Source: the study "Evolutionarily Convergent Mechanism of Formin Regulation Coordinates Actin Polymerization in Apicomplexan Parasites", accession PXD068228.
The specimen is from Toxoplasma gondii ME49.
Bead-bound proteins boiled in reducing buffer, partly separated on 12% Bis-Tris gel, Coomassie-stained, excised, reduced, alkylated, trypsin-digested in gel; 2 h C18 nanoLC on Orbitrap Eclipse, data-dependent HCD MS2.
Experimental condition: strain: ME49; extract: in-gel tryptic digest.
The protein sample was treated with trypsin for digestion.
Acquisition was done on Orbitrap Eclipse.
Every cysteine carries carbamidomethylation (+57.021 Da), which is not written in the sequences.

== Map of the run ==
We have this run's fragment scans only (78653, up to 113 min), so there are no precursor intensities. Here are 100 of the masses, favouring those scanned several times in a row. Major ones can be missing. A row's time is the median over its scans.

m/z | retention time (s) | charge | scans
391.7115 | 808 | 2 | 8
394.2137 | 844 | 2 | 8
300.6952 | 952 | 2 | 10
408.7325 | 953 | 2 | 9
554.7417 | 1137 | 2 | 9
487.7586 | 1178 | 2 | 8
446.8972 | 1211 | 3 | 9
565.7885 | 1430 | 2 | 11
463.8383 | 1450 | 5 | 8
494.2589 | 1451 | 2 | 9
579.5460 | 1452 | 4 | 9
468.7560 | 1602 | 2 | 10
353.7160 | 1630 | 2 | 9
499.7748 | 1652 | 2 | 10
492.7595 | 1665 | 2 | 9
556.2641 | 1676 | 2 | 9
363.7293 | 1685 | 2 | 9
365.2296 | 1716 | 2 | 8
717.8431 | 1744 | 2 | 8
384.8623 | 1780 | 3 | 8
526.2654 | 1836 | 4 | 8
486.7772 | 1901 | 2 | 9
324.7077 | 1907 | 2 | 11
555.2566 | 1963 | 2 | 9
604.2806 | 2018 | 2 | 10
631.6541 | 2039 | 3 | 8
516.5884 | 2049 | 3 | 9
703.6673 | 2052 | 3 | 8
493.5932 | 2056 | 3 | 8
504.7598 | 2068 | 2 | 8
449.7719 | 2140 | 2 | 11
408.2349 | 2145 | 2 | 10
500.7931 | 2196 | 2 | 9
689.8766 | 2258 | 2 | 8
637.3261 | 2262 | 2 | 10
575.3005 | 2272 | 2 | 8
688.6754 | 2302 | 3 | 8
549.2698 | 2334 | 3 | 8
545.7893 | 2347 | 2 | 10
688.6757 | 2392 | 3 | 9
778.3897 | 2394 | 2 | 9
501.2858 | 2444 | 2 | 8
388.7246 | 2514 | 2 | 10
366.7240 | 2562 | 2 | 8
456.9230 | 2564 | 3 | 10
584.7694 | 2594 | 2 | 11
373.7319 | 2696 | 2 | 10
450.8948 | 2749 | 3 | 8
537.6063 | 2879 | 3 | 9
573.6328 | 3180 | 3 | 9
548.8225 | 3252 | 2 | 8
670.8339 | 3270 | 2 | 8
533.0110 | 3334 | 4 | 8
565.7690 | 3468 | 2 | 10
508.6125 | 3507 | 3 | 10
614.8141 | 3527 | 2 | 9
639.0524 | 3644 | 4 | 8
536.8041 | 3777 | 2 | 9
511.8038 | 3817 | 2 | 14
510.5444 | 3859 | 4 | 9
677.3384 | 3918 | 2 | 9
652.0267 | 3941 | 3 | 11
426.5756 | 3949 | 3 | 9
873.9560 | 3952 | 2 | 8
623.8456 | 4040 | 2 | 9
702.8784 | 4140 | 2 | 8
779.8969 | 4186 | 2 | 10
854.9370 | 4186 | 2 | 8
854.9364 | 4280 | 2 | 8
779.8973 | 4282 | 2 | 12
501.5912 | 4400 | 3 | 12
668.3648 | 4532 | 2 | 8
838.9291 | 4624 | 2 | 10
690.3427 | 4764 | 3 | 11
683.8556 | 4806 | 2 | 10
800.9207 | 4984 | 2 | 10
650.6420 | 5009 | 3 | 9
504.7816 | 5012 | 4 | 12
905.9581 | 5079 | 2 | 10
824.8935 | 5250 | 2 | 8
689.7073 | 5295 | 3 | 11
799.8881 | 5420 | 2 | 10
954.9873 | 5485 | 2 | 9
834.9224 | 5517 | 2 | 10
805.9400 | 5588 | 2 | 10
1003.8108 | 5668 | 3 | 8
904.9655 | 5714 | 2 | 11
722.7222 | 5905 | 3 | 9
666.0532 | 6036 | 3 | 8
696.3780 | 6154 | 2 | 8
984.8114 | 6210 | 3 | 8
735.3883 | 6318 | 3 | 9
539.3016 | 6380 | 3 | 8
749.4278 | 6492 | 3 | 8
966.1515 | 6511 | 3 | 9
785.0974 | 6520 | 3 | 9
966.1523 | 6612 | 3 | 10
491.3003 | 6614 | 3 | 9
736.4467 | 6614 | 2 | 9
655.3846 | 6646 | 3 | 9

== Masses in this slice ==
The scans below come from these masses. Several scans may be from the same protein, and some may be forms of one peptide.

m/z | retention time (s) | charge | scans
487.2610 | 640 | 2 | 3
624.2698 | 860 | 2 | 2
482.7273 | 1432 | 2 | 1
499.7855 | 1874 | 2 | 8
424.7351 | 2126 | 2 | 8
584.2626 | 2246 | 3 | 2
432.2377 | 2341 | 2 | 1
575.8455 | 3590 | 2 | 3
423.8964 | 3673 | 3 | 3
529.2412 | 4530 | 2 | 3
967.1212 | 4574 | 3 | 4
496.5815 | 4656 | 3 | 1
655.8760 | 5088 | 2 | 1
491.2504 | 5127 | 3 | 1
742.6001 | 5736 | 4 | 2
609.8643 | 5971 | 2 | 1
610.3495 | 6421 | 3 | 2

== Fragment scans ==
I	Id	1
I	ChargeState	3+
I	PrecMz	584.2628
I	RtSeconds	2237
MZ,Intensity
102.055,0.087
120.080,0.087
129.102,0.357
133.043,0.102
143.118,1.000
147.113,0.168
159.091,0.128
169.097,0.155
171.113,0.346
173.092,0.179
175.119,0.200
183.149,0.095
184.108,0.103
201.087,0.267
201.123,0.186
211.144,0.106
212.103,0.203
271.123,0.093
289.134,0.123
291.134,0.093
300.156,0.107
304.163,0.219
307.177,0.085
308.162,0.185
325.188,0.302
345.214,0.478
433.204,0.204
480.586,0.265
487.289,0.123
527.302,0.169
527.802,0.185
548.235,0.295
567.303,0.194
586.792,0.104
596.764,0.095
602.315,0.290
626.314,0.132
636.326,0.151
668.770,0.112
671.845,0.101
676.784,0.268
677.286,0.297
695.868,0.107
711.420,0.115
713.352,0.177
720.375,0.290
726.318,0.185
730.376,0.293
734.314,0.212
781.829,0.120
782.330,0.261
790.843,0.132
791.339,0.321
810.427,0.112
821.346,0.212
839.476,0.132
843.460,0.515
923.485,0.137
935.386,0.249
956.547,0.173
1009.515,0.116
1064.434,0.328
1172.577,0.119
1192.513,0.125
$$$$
Ranked matches:
1. GIEVCKENSWDEER (0.99)
Protein: Crooked neck family 1 protein isoform 2, putative (TGME49_269200, S8EY47)
Peak labels:
m/z 175.119: y1 +R
m/z 304.163: y2 +E
m/z 433.204: y3 +E
m/z 548.235: y4 +D
m/z 734.314: y5 +W
m/z 821.346: y6 +S
m/z 935.386: y7 +N
m/z 1064.434: y8 +E
m/z 1192.513: y9 +K
m/z 596.764: y9++
m/z 676.784: y10++ +C
m/z 726.318: y11++ +V
m/z 790.843: y12++ +E
m/z 171.113: b2 +GI
m/z 300.156: b3 +E
m/z 781.829: y12-H2O++
m/z 782.330: y12-NH3++
m/z 143.118: a2
m/z 102.055: immonium E
m/z 133.043: immonium C(cam)
m/z 159.091: immonium W
m/z 677.286: y10++ iso1
Apparently also in the isolation window: NPLLQDAAPTK, charge 2, m/z 584.32; its peaks: y1 147.113, b2 212.103, b3 325.188, y3 345.214, y5 487.289, y6 602.315, y7 730.376, y8 843.460, y9 956.547

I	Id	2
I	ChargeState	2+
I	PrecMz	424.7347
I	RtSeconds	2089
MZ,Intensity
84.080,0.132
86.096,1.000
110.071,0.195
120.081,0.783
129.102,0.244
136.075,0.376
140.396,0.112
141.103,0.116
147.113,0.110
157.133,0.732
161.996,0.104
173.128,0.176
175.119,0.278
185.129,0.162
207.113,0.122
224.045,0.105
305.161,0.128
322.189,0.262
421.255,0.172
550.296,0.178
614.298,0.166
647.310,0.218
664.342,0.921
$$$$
Ranked matches:
1. AINEVFR (0.99)
Protein: Zinc carboxypeptidase, putative (TGME49_253170, S8FDR8)
Peak labels:
m/z 175.119: y1 +R
m/z 322.189: y2 +F
m/z 421.255: y3 +V
m/z 550.296: y4 +E
m/z 664.342: y5 +N
m/z 185.129: b2 +AI
m/z 305.161: y2-NH3
m/z 647.310: y5-NH3
m/z 157.133: a2
m/z 86.096: immonium L/I
m/z 120.081: immonium F

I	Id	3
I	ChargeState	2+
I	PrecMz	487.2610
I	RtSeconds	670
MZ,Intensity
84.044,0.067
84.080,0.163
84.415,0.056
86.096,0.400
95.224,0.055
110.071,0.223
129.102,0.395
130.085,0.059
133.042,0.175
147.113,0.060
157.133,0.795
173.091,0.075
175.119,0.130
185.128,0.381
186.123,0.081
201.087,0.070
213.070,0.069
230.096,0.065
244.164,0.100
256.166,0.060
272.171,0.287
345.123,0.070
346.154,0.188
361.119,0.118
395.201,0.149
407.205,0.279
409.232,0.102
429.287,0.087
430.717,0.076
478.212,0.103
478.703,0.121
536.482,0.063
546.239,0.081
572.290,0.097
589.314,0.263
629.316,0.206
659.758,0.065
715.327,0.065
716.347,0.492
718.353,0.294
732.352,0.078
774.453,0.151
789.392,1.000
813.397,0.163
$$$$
Ranked matches:
1. AIAECGKPK (0.99)
Protein: Crooked neck family 1 protein isoform 2, putative (TGME49_269200, S8EY47)
Peak labels:
m/z 147.113: y1 +K
m/z 244.164: y2 +P
m/z 429.287: y4 +GK
m/z 589.314: y5 +C
m/z 718.353: y6 +E
m/z 789.392: y7 +A
m/z 395.201: y7++
m/z 185.128: b2 +AI
m/z 256.166: b3 +A
m/z 129.102: y1-H2O
m/z 130.085: y1-NH3
m/z 572.290: y5-NH3
m/z 157.133: a2
m/z 173.091: internal-AE-CO
m/z 186.123: internal-GK
m/z 201.087: internal-AE
m/z 346.154: internal-CGK
m/z 361.119: internal-AEC
m/z 84.044: immonium E-H2O
m/z 84.080: immonium K-NH3
m/z 86.096: immonium L/I
m/z 133.042: immonium C(cam)

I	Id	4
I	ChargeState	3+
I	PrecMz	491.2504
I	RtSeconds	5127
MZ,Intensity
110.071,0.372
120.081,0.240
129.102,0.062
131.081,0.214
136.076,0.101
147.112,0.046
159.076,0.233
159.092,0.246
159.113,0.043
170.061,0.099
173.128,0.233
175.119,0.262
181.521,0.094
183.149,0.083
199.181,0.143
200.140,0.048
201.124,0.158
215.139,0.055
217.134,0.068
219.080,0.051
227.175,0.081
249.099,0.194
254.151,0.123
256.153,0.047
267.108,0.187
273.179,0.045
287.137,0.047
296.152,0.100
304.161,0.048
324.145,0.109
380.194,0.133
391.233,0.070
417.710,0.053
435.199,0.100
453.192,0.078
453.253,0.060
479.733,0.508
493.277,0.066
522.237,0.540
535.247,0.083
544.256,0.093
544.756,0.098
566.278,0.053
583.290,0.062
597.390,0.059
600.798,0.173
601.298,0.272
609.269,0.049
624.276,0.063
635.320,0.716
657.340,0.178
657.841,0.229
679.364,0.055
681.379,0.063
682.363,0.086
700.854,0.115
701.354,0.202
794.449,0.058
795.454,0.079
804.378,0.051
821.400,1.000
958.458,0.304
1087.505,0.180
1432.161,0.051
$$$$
Ranked matches:
1. ASLLEHWLSMER (0.99)
Protein: Crooked neck family 1 protein isoform 2, putative (TGME49_269200, S8EY47)
Peak labels:
m/z 175.119: y1 +R
m/z 304.161: y2 +E
m/z 435.199: y3 +M
m/z 522.237: y4 +S
m/z 635.320: y5 +L
m/z 821.400: y6 +W
m/z 958.458: y7 +H
m/z 479.733: y7++
m/z 1087.505: y8 +E
m/z 544.256: y8++
m/z 600.798: y9++ +L
m/z 657.340: y10++ +L
m/z 700.854: y11++ +S
m/z 159.076: b2 +AS
m/z 287.137: y2-NH3
m/z 804.378: y6-NH3
m/z 535.247: y8-H2O++
m/z 254.151: b3-H2O
m/z 131.081: a2
m/z 173.128: internal-SL-CO
m/z 199.181: internal-LL-CO
m/z 201.124: internal-SL
m/z 219.080: internal-SM
m/z 227.175: internal-LL
m/z 249.099: internal-EH-H2O
m/z 267.108: internal-EH
m/z 296.152: internal-HW-CO
m/z 324.145: internal-HW
m/z 380.194: internal-LEH
m/z 453.192: internal-EHW
m/z 493.277: internal-LLEH
m/z 110.071: immonium H
m/z 159.092: immonium W
m/z 544.756: y8++ iso1
m/z 657.841: y10++ iso1

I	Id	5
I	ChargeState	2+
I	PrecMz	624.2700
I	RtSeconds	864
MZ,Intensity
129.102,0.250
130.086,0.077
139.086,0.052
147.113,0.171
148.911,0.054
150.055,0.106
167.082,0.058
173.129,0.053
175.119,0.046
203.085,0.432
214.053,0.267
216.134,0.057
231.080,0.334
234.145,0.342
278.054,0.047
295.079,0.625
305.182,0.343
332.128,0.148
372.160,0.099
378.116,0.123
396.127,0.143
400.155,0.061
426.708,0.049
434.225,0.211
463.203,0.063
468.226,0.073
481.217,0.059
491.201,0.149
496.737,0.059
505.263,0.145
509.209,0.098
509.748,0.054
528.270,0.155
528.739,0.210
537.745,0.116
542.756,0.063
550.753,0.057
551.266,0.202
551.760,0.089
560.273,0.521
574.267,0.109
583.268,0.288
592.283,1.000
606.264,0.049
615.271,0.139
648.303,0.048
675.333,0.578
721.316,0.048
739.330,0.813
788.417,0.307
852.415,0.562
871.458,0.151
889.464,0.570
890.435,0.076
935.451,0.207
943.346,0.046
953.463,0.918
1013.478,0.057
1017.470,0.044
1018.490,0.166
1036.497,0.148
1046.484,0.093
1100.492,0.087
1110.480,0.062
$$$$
Ranked matches:
1. FCSNFSQTEK (0.40)
Protein: Zinc finger (CCCH type) motif-containing protein (TGRH88_063960, A0A7J6JV97), if the peptide is right
Peak labels:
m/z 147.113: y1 +K
m/z 505.263: y4 +QTE
m/z 592.283: y5 +S
m/z 129.102: y1-H2O
m/z 130.086: y1-NH3
m/z 615.271: prec-H2O++

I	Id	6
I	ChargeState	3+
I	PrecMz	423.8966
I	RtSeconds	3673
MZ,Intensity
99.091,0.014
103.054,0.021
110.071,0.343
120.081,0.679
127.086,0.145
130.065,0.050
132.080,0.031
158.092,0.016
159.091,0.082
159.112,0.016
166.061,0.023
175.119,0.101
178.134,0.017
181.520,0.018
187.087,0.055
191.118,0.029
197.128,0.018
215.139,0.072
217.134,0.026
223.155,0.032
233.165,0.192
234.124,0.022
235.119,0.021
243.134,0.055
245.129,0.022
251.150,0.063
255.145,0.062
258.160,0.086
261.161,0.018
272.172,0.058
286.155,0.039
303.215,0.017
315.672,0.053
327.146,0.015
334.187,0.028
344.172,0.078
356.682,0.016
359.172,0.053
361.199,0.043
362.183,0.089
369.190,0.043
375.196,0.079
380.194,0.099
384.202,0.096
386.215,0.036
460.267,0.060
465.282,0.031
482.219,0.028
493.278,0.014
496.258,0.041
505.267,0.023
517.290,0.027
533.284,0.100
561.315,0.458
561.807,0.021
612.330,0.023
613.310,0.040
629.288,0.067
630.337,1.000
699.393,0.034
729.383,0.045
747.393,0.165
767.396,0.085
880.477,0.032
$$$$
Ranked matches:
1. FIELHPFNPR (0.99)
Protein: Crooked neck family 1 protein isoform 2, putative (TGME49_269200, S8EY47)
Peak labels:
m/z 175.119: y1 +R
m/z 272.172: y2 +P
m/z 386.215: y3 +N
m/z 533.284: y4 +F
m/z 630.337: y5 +P
m/z 315.672: y5++
m/z 767.396: y6 +H
m/z 384.202: y6++
m/z 880.477: y7 +L
m/z 505.267: y8++ +E
m/z 561.807: y9++ +I
m/z 261.161: b2 +FI
m/z 158.092: y1-NH3
m/z 255.145: y2-NH3
m/z 369.190: y3-NH3
m/z 613.310: y5-NH3
m/z 496.258: y8-H2O++
m/z 233.165: a2
m/z 215.139: internal-IE-CO
m/z 217.134: internal-PF-CO
m/z 223.155: internal-LH-CO
m/z 235.119: internal-HP
m/z 243.134: internal-IE
m/z 245.129: internal-PF
m/z 251.150: internal-LH
m/z 359.172: internal-PFN
m/z 362.183: internal-ELH-H2O
m/z 380.194: internal-ELH
m/z 493.278: internal-IELH
m/z 110.071: immonium H
m/z 120.081: immonium F

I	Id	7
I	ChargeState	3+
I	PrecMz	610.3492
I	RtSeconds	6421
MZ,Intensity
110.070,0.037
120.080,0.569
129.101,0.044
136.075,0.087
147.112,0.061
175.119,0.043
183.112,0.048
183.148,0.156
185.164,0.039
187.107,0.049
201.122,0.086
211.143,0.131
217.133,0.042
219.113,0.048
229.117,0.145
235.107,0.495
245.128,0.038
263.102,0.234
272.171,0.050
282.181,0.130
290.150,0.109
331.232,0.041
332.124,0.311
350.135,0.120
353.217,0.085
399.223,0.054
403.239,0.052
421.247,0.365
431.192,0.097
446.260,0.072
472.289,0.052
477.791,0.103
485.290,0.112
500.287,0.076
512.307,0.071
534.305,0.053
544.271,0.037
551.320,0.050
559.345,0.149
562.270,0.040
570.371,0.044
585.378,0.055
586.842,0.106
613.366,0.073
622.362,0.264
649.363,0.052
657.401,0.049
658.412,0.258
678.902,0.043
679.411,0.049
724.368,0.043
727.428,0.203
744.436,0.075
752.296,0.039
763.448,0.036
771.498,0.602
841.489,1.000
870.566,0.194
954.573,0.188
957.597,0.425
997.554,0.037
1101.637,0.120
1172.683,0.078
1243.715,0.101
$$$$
Ranked matches:
1. LDFPLAAFLPSSGLKPR (0.99)
Protein: Zinc carboxypeptidase, putative (TGME49_253170, S8FDR8)
Peak labels:
m/z 175.119: y1 +R
m/z 272.171: y2 +P
m/z 570.371: y5 +GLK
m/z 657.401: y6 +S
m/z 744.436: y7 +S
m/z 841.489: y8 +P
m/z 421.247: y8++
m/z 954.573: y9 +L
m/z 477.791: y9++
m/z 1101.637: y10 +F
m/z 551.320: y10++
m/z 1172.683: y11 +A
m/z 586.842: y11++
m/z 1243.715: y12 +A
m/z 622.362: y12++
m/z 678.902: y13++ +L
m/z 727.428: y14++ +P
m/z 485.290: y14+++
m/z 229.117: b2 +LD
m/z 201.122: a2
m/z 183.148: internal-PL-CO
m/z 211.143: internal-PL
m/z 217.133: internal-FP-CO
m/z 219.113: internal-AF
m/z 235.107: internal-DF-CO
m/z 245.128: internal-FP
m/z 263.102: internal-DF
m/z 282.181: internal-PLA
m/z 290.150: internal-AAF
m/z 353.217: internal-PLAA
m/z 500.287: internal-PLAAF
m/z 613.366: internal-PLAAFL
m/z 120.080: immonium F

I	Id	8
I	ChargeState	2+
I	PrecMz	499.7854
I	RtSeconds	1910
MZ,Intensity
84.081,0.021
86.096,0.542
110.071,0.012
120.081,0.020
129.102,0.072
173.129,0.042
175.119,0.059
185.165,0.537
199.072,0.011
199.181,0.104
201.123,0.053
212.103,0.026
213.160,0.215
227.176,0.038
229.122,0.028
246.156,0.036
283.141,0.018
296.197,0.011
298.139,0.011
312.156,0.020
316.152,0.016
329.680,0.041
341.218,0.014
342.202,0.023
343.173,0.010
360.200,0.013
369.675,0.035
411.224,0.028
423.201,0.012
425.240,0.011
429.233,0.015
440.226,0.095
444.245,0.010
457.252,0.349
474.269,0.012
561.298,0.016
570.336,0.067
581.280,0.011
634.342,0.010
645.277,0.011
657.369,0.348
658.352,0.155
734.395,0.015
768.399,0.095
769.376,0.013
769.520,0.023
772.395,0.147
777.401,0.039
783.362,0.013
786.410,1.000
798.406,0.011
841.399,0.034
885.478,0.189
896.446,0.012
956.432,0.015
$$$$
Ranked matches:
1. IVESLPNAR (0.99)
Protein: Crooked neck family 1 protein isoform 2, putative (TGME49_269200, S8EY47)
Peak labels:
m/z 175.119: y1 +R
m/z 246.156: y2 +A
m/z 360.200: y3 +N
m/z 457.252: y4 +P
m/z 570.336: y5 +L
m/z 657.369: y6 +S
m/z 786.410: y7 +E
m/z 885.478: y8 +V
m/z 213.160: b2 +IV
m/z 342.202: b3 +E
m/z 429.233: b4 +S
m/z 343.173: y3-NH3
m/z 440.226: y4-NH3
m/z 768.399: y7-H2O
m/z 411.224: b4-H2O
m/z 185.165: a2
m/z 173.129: internal-SL-CO
m/z 201.123: internal-SL
m/z 212.103: internal-PN
m/z 283.141: internal-PNA
m/z 298.139: internal-VES-H2O
m/z 316.152: internal-VES
m/z 86.096: immonium L/I
Apparently also in the isolation window: LINPSVEAR, charge 2, m/z 499.79; its peaks: b2 227.176, b3 341.218, y4 474.269, y5 561.298, y6 658.352, y7 772.395

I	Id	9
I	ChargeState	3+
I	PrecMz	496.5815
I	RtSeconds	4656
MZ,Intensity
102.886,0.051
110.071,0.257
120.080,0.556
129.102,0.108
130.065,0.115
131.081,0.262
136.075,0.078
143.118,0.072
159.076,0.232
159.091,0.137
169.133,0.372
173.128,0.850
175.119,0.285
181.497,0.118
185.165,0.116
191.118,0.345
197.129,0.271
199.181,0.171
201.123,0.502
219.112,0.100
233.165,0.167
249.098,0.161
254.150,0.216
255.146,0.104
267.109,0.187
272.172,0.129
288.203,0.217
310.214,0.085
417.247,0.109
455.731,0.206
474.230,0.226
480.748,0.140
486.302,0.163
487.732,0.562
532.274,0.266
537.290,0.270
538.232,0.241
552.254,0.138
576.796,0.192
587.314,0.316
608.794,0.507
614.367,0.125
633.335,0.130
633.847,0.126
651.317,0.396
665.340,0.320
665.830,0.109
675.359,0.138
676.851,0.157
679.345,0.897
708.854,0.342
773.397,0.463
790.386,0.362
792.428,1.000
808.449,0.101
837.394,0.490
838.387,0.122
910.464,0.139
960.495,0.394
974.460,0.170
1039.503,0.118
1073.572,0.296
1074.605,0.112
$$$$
Against scan 4, the neutral mass is about 15.99 Da heavier. The peaks in common include that scan's b2 and y1. Moved by the same mass, divided by the ion's charge: scan 4's y4 to 538.232, y5 to 651.317, y6 to 837.394, y7 to 974.460, y7++ to 487.732.
Ranked matches:
1. ASLLEHWLSM[Oxidation]ER (0.99)
Protein: Crooked neck family 1 protein isoform 2, putative (TGME49_269200, S8EY47)
Peak labels:
m/z 175.119: y1 +R
m/z 538.232: y4 +SM[Oxidation]E
m/z 651.317: y5 +L
m/z 837.394: y6 +W
m/z 974.460: y7 +H
m/z 487.732: y7++
m/z 552.254: y8++ +E
m/z 608.794: y9++ +L
m/z 665.340: y10++ +L
m/z 708.854: y11++ +S
m/z 159.076: b2 +AS
m/z 474.230: y4-CH4SO
m/z 587.314: y5-CH4SO
m/z 773.397: y6-CH4SO
m/z 455.731: y7-CH4SO++
m/z 1039.503: y8-CH4SO
m/z 576.796: y9-CH4SO++
m/z 676.851: y11-CH4SO++
m/z 254.150: b3-H2O
m/z 633.335: b6-H2O
m/z 131.081: a2
m/z 110.071: immonium H
m/z 159.091: immonium W

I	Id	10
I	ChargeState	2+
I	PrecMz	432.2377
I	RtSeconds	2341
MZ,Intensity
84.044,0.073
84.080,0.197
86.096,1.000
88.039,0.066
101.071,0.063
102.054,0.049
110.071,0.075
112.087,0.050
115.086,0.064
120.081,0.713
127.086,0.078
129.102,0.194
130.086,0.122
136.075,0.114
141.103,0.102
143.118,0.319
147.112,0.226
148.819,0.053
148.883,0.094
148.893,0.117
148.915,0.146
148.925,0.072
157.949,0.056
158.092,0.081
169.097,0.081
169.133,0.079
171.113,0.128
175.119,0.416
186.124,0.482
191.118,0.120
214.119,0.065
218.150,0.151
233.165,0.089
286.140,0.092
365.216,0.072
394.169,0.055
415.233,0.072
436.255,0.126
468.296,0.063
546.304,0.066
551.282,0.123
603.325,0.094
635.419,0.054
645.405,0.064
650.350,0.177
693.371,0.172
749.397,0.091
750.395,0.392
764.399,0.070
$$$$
Ranked matches:
1. NVVDAFAK (0.90)
Protein: Zinc carboxypeptidase, putative (TGME49_253170, S8FDR8)
Peak labels:
m/z 147.112: y1 +K
m/z 218.150: y2 +A
m/z 365.216: y3 +F
m/z 436.255: y4 +A
m/z 551.282: y5 +D
m/z 650.350: y6 +V
m/z 214.119: b2 +NV
m/z 129.102: y1-H2O
m/z 130.086: y1-NH3
m/z 186.124: a2
m/z 286.140: internal-VDA
m/z 84.080: immonium K-NH3
m/z 88.039: immonium D
m/z 120.081: immonium F

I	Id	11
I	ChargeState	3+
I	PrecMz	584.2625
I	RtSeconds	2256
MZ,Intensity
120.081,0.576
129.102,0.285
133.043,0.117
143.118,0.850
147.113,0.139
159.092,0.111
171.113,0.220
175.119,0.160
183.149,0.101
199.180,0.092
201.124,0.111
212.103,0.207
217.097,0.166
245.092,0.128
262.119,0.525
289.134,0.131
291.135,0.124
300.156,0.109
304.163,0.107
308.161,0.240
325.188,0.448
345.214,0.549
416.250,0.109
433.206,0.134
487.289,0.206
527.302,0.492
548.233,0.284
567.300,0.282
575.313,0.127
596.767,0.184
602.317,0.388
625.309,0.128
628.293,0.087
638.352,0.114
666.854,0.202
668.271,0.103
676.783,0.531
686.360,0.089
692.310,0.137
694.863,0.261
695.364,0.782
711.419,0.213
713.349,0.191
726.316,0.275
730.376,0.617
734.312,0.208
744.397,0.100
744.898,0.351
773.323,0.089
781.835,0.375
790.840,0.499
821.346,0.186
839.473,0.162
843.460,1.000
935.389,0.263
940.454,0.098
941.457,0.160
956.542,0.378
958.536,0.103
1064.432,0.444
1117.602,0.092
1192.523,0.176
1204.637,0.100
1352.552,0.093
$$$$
Same precursor as scan 1 and at about the same time. Shared peaks include that scan's y6, y7, y8, y9, y9++, y10++, y11++ and y12++.
Ranked matches:
1. GIEVCKENSWDEER (0.99)
Protein: Crooked neck family 1 protein isoform 2, putative (TGME49_269200, S8EY47)
Peak labels:
m/z 175.119: y1 +R
m/z 304.163: y2 +E
m/z 433.206: y3 +E
m/z 548.233: y4 +D
m/z 734.312: y5 +W
m/z 821.346: y6 +S
m/z 935.389: y7 +N
m/z 1064.432: y8 +E
m/z 1192.523: y9 +K
m/z 596.767: y9++
m/z 1352.552: y10 +C
m/z 676.783: y10++
m/z 726.316: y11++ +V
m/z 790.840: y12++ +E
m/z 171.113: b2 +GI
m/z 300.156: b3 +E
m/z 668.271: y10-NH3++
m/z 781.835: y12-H2O++
m/z 143.118: a2
m/z 133.043: immonium C(cam)
m/z 159.092: immonium W
Apparently also in the isolation window: NPLLQDAAPTK, charge 2, m/z 584.32; its peaks: y1 147.113, b2 212.103, b3 325.188, y3 345.214, y4 416.250, y5 487.289, y6 602.317, y7 730.376, y8 843.460, y9 956.542

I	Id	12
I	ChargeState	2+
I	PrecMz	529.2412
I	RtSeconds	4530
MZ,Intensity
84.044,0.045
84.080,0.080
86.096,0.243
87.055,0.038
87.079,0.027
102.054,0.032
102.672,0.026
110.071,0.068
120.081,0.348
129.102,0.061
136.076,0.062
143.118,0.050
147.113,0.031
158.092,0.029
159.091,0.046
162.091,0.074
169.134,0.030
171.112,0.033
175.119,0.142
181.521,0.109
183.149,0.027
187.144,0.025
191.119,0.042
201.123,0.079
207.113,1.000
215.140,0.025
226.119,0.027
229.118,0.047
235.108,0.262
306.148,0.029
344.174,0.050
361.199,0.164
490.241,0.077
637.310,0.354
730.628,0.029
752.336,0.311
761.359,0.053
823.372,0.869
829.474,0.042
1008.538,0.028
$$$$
Ranked matches:
1. SFADFEWR (0.99)
Protein: Crooked neck family 1 protein isoform 2, putative (TGME49_269200, S8EY47)
Peak labels:
m/z 175.119: y1 +R
m/z 361.199: y2 +W
m/z 490.241: y3 +E
m/z 637.310: y4 +F
m/z 752.336: y5 +D
m/z 823.372: y6 +A
m/z 235.108: b2 +SF
m/z 306.148: b3 +A
m/z 158.092: y1-NH3
m/z 344.174: y2-NH3
m/z 207.113: a2
m/z 84.044: immonium E-H2O
m/z 102.054: immonium E
m/z 120.081: immonium F
m/z 159.091: immonium W

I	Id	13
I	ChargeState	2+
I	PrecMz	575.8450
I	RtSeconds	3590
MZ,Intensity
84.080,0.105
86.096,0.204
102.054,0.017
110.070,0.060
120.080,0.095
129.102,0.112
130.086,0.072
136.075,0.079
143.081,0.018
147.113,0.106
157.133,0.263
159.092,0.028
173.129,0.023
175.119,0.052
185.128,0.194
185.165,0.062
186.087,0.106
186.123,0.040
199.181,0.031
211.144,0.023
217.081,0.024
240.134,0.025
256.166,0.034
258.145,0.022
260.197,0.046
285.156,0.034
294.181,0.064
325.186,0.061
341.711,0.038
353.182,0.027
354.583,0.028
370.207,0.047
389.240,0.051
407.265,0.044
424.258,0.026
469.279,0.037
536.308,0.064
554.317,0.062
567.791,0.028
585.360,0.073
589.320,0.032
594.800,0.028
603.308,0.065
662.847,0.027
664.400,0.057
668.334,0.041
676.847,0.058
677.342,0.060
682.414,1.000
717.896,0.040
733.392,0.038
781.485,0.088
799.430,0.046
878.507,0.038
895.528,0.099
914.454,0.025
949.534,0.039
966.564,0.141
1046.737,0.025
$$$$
Ranked matches:
1. ALANVPPVLEK (0.99)
Protein: Crooked neck family 1 protein isoform 2, putative (TGME49_269200, S8EY47)
Peak labels:
m/z 147.113: y1 +K
m/z 389.240: y3 +LE
m/z 585.360: y5 +PV
m/z 682.414: y6 +P
m/z 341.711: y6++
m/z 781.485: y7 +V
m/z 895.528: y8 +N
m/z 966.564: y9 +A
m/z 185.128: b2 +AL
m/z 256.166: b3 +A
m/z 370.207: b4 +N
m/z 469.279: b5 +V
m/z 129.102: y1-H2O
m/z 130.086: y1-NH3
m/z 258.145: y2-H2O
m/z 664.400: y6-H2O
m/z 878.507: y8-NH3
m/z 949.534: y9-NH3
m/z 353.182: b4-NH3
m/z 157.133: a2
m/z 186.087: internal-AN
m/z 285.156: internal-ANV
m/z 294.181: internal-VPP
m/z 407.265: internal-PPVL
m/z 536.308: internal-PPVLE
m/z 84.080: immonium K-NH3
m/z 86.096: immonium L/I
m/z 102.054: immonium E

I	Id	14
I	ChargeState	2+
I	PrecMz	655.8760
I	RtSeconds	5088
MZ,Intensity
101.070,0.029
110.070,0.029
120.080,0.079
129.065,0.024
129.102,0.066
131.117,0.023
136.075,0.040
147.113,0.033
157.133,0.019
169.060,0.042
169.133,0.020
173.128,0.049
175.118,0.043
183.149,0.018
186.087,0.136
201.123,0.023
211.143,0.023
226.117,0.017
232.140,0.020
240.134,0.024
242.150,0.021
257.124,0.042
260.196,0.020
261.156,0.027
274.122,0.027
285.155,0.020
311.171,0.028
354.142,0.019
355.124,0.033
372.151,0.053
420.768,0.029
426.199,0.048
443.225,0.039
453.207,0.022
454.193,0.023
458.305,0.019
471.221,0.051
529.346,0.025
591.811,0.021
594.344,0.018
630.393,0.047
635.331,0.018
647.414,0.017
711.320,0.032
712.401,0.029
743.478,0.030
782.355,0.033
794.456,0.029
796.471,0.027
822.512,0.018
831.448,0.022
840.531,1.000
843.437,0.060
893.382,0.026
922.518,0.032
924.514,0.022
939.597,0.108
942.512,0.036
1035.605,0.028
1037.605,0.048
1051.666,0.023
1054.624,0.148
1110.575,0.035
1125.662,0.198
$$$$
Ranked matches:
1. GQADVPLTALLGR (0.99)
Protein: Zinc carboxypeptidase, putative (TGME49_253170, S8FDR8)
Peak labels:
m/z 175.118: y1 +R
m/z 232.140: y2 +G
m/z 458.305: y4 +LL
m/z 529.346: y5 +A
m/z 630.393: y6 +T
m/z 743.478: y7 +L
m/z 840.531: y8 +P
m/z 420.768: y8++
m/z 939.597: y9 +V
m/z 1054.624: y10 +D
m/z 1125.662: y11 +A
m/z 186.087: b2 +GQ
m/z 257.124: b3 +A
m/z 372.151: b4 +D
m/z 471.221: b5 +V
m/z 822.512: y8-H2O
m/z 1037.605: y10-NH3
m/z 169.060: b2-NH3
m/z 354.142: b4-H2O
m/z 355.124: b4-NH3
m/z 453.207: b5-H2O
m/z 454.193: b5-NH3
m/z 443.225: a5
m/z 183.149: internal-PL-CO
m/z 211.143: internal-PL
m/z 101.070: immonium Q

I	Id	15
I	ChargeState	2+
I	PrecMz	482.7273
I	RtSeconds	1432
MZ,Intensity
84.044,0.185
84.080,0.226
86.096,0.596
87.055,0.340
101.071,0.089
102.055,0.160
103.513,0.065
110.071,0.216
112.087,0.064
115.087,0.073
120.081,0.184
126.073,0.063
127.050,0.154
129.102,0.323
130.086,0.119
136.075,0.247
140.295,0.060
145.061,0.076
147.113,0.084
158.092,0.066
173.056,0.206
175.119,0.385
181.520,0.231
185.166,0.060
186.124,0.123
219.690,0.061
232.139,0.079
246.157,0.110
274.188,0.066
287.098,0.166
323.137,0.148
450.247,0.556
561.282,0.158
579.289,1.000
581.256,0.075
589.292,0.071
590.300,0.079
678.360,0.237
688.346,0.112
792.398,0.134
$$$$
Ranked matches:
1. GDNVEGFAR (0.99)
Protein: Zinc carboxypeptidase, putative (TGME49_253170, S8FDR8)
Peak labels:
m/z 175.119: y1 +R
m/z 246.157: y2 +A
m/z 450.247: y4 +GF
m/z 579.289: y5 +E
m/z 678.360: y6 +V
m/z 792.398: y7 +N
m/z 173.056: b2 +GD
m/z 287.098: b3 +N
m/z 158.092: y1-NH3
m/z 561.282: y5-H2O
m/z 145.061: a2
m/z 84.044: immonium E-H2O
m/z 87.055: immonium N
m/z 102.055: immonium E
m/z 112.087: immonium R-NH3
m/z 120.081: immonium F

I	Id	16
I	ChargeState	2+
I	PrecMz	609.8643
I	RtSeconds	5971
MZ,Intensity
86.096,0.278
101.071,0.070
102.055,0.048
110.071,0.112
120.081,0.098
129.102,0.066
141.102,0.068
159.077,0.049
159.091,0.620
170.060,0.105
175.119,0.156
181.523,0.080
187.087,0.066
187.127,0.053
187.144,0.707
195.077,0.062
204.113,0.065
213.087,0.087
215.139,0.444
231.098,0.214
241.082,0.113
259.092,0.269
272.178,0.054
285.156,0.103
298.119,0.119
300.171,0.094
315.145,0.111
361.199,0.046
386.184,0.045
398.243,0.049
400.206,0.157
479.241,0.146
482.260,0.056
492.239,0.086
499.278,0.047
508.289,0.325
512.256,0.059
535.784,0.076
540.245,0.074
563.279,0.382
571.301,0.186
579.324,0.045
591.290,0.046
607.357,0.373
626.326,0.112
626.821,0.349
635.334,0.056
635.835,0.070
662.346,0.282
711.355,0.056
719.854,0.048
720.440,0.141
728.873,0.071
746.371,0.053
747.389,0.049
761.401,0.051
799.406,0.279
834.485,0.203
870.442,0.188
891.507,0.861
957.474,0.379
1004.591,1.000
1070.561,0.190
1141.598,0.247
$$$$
Ranked matches:
1. TLLGNLVGYLR (0.99)
Protein: Zinc carboxypeptidase, putative (TGME49_253170, S8FDR8)
Peak labels:
m/z 175.119: y1 +R
m/z 508.289: y4 +GYL
m/z 607.357: y5 +V
m/z 720.440: y6 +L
m/z 834.485: y7 +N
m/z 891.507: y8 +G
m/z 1004.591: y9 +L
m/z 215.139: b2 +TL
m/z 482.260: b5-NH3
m/z 187.144: a2
m/z 285.156: internal-LGN
m/z 398.243: internal-LLGN
m/z 86.096: immonium L/I
Apparently also in the isolation window: EELWQALSAHVAMWR, charge 3, m/z 609.64; its peaks: b2 259.092, y2 361.199, y3 492.239, y4 563.279, y5 662.346, y6 799.406, b7 870.442, b8 957.474, y9 1070.561, y10 1141.598

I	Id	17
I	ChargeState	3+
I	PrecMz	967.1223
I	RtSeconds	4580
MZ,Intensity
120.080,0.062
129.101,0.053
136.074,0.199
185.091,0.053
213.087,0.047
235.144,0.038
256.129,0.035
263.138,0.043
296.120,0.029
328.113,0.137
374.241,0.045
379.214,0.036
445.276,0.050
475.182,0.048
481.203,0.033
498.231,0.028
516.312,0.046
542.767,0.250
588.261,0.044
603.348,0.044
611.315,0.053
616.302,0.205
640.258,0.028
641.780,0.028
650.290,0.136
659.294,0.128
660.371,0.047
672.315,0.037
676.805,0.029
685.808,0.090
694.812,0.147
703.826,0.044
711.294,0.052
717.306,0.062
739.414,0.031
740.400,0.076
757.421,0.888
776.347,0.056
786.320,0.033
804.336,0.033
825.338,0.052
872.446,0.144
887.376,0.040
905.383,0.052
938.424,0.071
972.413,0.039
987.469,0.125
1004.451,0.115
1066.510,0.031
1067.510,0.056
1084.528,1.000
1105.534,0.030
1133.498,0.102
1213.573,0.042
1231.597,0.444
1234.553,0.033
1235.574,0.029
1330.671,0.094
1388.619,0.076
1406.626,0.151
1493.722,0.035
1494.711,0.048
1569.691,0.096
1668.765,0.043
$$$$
Ranked matches:
1. DKESGAESTVETTAYVFPDDPGSAANLK (0.99)
Protein: Crooked neck family 1 protein isoform 2, putative (TGME49_269200, S8EY47)
Peak labels:
m/z 374.241: y3 +NLK
m/z 445.276: y4 +A
m/z 516.312: y5 +A
m/z 603.348: y6 +S
m/z 660.371: y7 +G
m/z 757.421: y8 +P
m/z 379.214: y8++
m/z 872.446: y9 +D
m/z 987.469: y10 +D
m/z 1084.528: y11 +P
m/z 542.767: y11++
m/z 1231.597: y12 +F
m/z 616.302: y12++
m/z 1330.671: y13 +V
m/z 1493.722: y14 +Y
m/z 588.261: b6
m/z 717.306: b7 +E
m/z 804.336: b8 +S
m/z 905.383: b9 +T
m/z 1004.451: b10 +V
m/z 1133.498: b11 +E
m/z 1234.553: b12 +T
m/z 1406.626: b14 +TA
m/z 703.826: b14++
m/z 1569.691: b15 +Y
m/z 1668.765: b16 +V
m/z 129.101: y1-H2O
m/z 739.414: y8-H2O
m/z 740.400: y8-NH3
m/z 1066.510: y11-H2O
m/z 1067.510: y11-NH3
m/z 1213.573: y12-H2O
m/z 786.320: b8-H2O
m/z 887.376: b9-H2O
m/z 659.294: b13-H2O++
m/z 1388.619: b14-H2O
m/z 694.812: b14-H2O++
m/z 776.347: b15-H2O++
m/z 185.091: internal-PD-CO
m/z 213.087: internal-PD
m/z 235.144: internal-YV-CO
m/z 263.138: internal-YV
m/z 328.113: internal-PDD
m/z 475.182: internal-FPDD
m/z 498.231: internal-PGSAAN
m/z 120.080: immonium F
m/z 136.074: immonium Y

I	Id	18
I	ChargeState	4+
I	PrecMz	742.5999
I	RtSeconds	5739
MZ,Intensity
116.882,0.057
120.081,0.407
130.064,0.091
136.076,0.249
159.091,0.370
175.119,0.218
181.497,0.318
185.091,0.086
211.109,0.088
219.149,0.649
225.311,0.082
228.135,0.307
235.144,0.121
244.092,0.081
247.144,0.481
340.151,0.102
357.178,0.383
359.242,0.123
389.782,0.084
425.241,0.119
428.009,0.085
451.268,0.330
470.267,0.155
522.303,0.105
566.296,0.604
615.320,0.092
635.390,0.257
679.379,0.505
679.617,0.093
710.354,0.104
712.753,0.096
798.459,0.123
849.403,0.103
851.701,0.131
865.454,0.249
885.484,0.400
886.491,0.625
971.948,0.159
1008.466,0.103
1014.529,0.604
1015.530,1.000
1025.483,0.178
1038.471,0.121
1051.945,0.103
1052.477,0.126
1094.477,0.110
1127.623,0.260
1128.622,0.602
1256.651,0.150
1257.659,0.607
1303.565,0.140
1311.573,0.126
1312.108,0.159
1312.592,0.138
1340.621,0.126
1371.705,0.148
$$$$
Ranked matches:
1. VFVYEEELHGHPLNYDCWIDYIR (0.90)
Protein: Crooked neck family 1 protein isoform 2, putative (TGME49_269200, S8EY47)
Peak labels:
m/z 175.119: y1 +R
m/z 451.268: y3 +YI
m/z 566.296: y4 +D
m/z 679.379: y5 +I
m/z 865.454: y6 +W
m/z 1025.483: y7 +C
m/z 1303.565: y9 +YD
m/z 1311.573: y20++
m/z 247.144: b2 +VF
m/z 1340.621: b11
m/z 971.948: b16++
m/z 1008.466: y7-NH3
m/z 219.149: a2
m/z 120.081: immonium F
m/z 136.076: immonium Y
m/z 159.091: immonium W
Apparently also in the isolation window: LNELESYLYALR, charge 2, m/z 742.39; its peaks: b2 228.135, b3 357.178, y3 359.242, y4 522.303, y5 635.390, y7 885.484, y10 1256.651

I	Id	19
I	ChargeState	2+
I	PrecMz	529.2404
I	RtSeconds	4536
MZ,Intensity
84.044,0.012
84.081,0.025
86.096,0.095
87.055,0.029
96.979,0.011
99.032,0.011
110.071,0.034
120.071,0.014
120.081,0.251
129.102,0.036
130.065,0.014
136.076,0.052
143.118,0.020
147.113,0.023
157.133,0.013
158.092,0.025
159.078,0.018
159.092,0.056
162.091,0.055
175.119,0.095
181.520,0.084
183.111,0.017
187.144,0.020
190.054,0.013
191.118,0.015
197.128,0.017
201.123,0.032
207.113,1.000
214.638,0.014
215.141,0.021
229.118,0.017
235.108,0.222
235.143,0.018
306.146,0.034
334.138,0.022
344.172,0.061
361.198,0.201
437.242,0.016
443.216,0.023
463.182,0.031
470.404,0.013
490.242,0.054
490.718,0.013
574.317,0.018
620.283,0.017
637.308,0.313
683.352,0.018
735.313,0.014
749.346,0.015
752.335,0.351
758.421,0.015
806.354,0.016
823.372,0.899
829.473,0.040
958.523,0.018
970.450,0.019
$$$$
The same precursor as scan 12 and at about the same time. The peaks in common include scan 12's b2, b3, y1, y2, y3, y4, y5 and y6.
Ranked matches:
1. SFADFEWR (0.99)
Protein: Crooked neck family 1 protein isoform 2, putative (TGME49_269200, S8EY47)
Peak labels:
m/z 175.119: y1 +R
m/z 361.198: y2 +W
m/z 490.242: y3 +E
m/z 637.308: y4 +F
m/z 752.335: y5 +D
m/z 823.372: y6 +A
m/z 970.450: y7 +F
m/z 235.108: b2 +SF
m/z 306.146: b3 +A
m/z 158.092: y1-NH3
m/z 344.172: y2-NH3
m/z 620.283: y4-NH3
m/z 735.313: y5-NH3
m/z 806.354: y6-NH3
m/z 207.113: a2
m/z 334.138: internal-FAD
m/z 463.182: internal-ADFE
m/z 84.044: immonium E-H2O
m/z 120.081: immonium F
m/z 159.092: immonium W

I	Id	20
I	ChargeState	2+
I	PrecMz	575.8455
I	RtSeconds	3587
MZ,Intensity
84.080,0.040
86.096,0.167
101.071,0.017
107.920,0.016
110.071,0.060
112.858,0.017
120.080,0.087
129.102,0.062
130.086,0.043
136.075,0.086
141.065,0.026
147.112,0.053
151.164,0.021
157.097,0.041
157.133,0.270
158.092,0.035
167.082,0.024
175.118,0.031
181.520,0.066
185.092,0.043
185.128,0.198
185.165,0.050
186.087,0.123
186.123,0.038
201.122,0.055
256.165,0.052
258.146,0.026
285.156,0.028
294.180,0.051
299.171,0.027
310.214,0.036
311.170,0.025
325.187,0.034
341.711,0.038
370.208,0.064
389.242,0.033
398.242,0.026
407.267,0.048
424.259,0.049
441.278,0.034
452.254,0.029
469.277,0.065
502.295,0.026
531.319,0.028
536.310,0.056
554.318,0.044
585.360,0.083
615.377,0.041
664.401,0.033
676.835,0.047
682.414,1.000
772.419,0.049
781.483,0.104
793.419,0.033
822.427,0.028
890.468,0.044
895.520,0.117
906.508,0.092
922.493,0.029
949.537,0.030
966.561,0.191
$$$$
The same precursor as scan 13 and at about the same time. The peaks in common include scan 13's y1, y3, y5, y6, y6++, y7, y8 and y9.
Ranked matches:
1. ALANVPPVLEK (0.99)
Protein: Crooked neck family 1 protein isoform 2, putative (TGME49_269200, S8EY47)
Peak labels:
m/z 147.112: y1 +K
m/z 389.242: y3 +LE
m/z 585.360: y5 +PV
m/z 682.414: y6 +P
m/z 341.711: y6++
m/z 781.483: y7 +V
m/z 895.520: y8 +N
m/z 966.561: y9 +A
m/z 185.128: b2 +AL
m/z 256.165: b3 +A
m/z 370.208: b4 +N
m/z 469.277: b5 +V
m/z 129.102: y1-H2O
m/z 130.086: y1-NH3
m/z 258.146: y2-H2O
m/z 664.401: y6-H2O
m/z 949.537: y9-NH3
m/z 531.319: y10-H2O++
m/z 452.254: b5-NH3
m/z 157.133: a2
m/z 158.092: internal-AN-CO
m/z 186.087: internal-AN
m/z 285.156: internal-ANV
m/z 294.180: internal-VPP
m/z 299.171: internal-LAN
m/z 310.214: internal-PVL
m/z 311.170: internal-NVP
m/z 398.242: internal-LANV
m/z 407.267: internal-PPVL
m/z 536.310: internal-PPVLE
m/z 84.080: immonium K-NH3
m/z 86.096: immonium L/I

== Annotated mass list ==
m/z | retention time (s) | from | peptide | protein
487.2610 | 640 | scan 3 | AIAECGKPK | Crooked neck family 1 protein isoform 2, putative (S8EY47)
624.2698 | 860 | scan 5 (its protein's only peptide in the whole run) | FCSNFSQTEK (only a guess) | Zinc finger (CCCH type) motif-containing protein (A0A7J6JV97), if the peptide is right (rests on one peptide)
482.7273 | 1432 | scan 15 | GDNVEGFAR | Zinc carboxypeptidase, putative (S8FDR8)
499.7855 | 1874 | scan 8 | IVESLPNAR | Crooked neck family 1 protein isoform 2, putative (S8EY47)
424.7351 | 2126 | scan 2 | AINEVFR | Zinc carboxypeptidase, putative (S8FDR8)
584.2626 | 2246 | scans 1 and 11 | GIEVCKENSWDEER | Crooked neck family 1 protein isoform 2, putative (S8EY47)
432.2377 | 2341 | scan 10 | NVVDAFAK | Zinc carboxypeptidase, putative (S8FDR8)
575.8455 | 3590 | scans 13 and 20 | ALANVPPVLEK | Crooked neck family 1 protein isoform 2, putative (S8EY47)
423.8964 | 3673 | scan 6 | FIELHPFNPR | Crooked neck family 1 protein isoform 2, putative (S8EY47)
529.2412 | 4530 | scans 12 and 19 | SFADFEWR | Crooked neck family 1 protein isoform 2, putative (S8EY47)
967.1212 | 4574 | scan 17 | DKESGAESTVETTAYVFPDDPGSAANLK | Crooked neck family 1 protein isoform 2, putative (S8EY47)
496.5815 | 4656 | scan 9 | ASLLEHWLSM[Oxidation]ER | Crooked neck family 1 protein isoform 2, putative (S8EY47)
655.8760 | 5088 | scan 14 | GQADVPLTALLGR | Zinc carboxypeptidase, putative (S8FDR8)
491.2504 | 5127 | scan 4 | ASLLEHWLSMER | Crooked neck family 1 protein isoform 2, putative (S8EY47)
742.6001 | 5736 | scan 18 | VFVYEEELHGHPLNYDCWIDYIR | Crooked neck family 1 protein isoform 2, putative (S8EY47)
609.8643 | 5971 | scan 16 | TLLGNLVGYLR | Zinc carboxypeptidase, putative (S8FDR8)
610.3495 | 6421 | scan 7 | LDFPLAAFLPSSGLKPR | Zinc carboxypeptidase, putative (S8FDR8)

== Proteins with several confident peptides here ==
- Scans 1, 3, 4, 6, 8, 9, 11, 12, 13, 17, 18, 19 and 20: 9 peptides of Crooked neck family 1 protein isoform 2, putative (TGME49_269200, S8EY47). These scans cover residues 332-354, 372-382, 454-462, 487-496, 569-585, 591-616 and 643-670 of its 686 residues.
- Scans 2, 7, 10, 14, 15 and 16: 6 peptides of Zinc carboxypeptidase, putative (TGME49_253170, S8FDR8). These scans cover residues 619-625, 1230-1255, 1457-1469, 1714-1724 and 2115-2122 of its 2204 residues.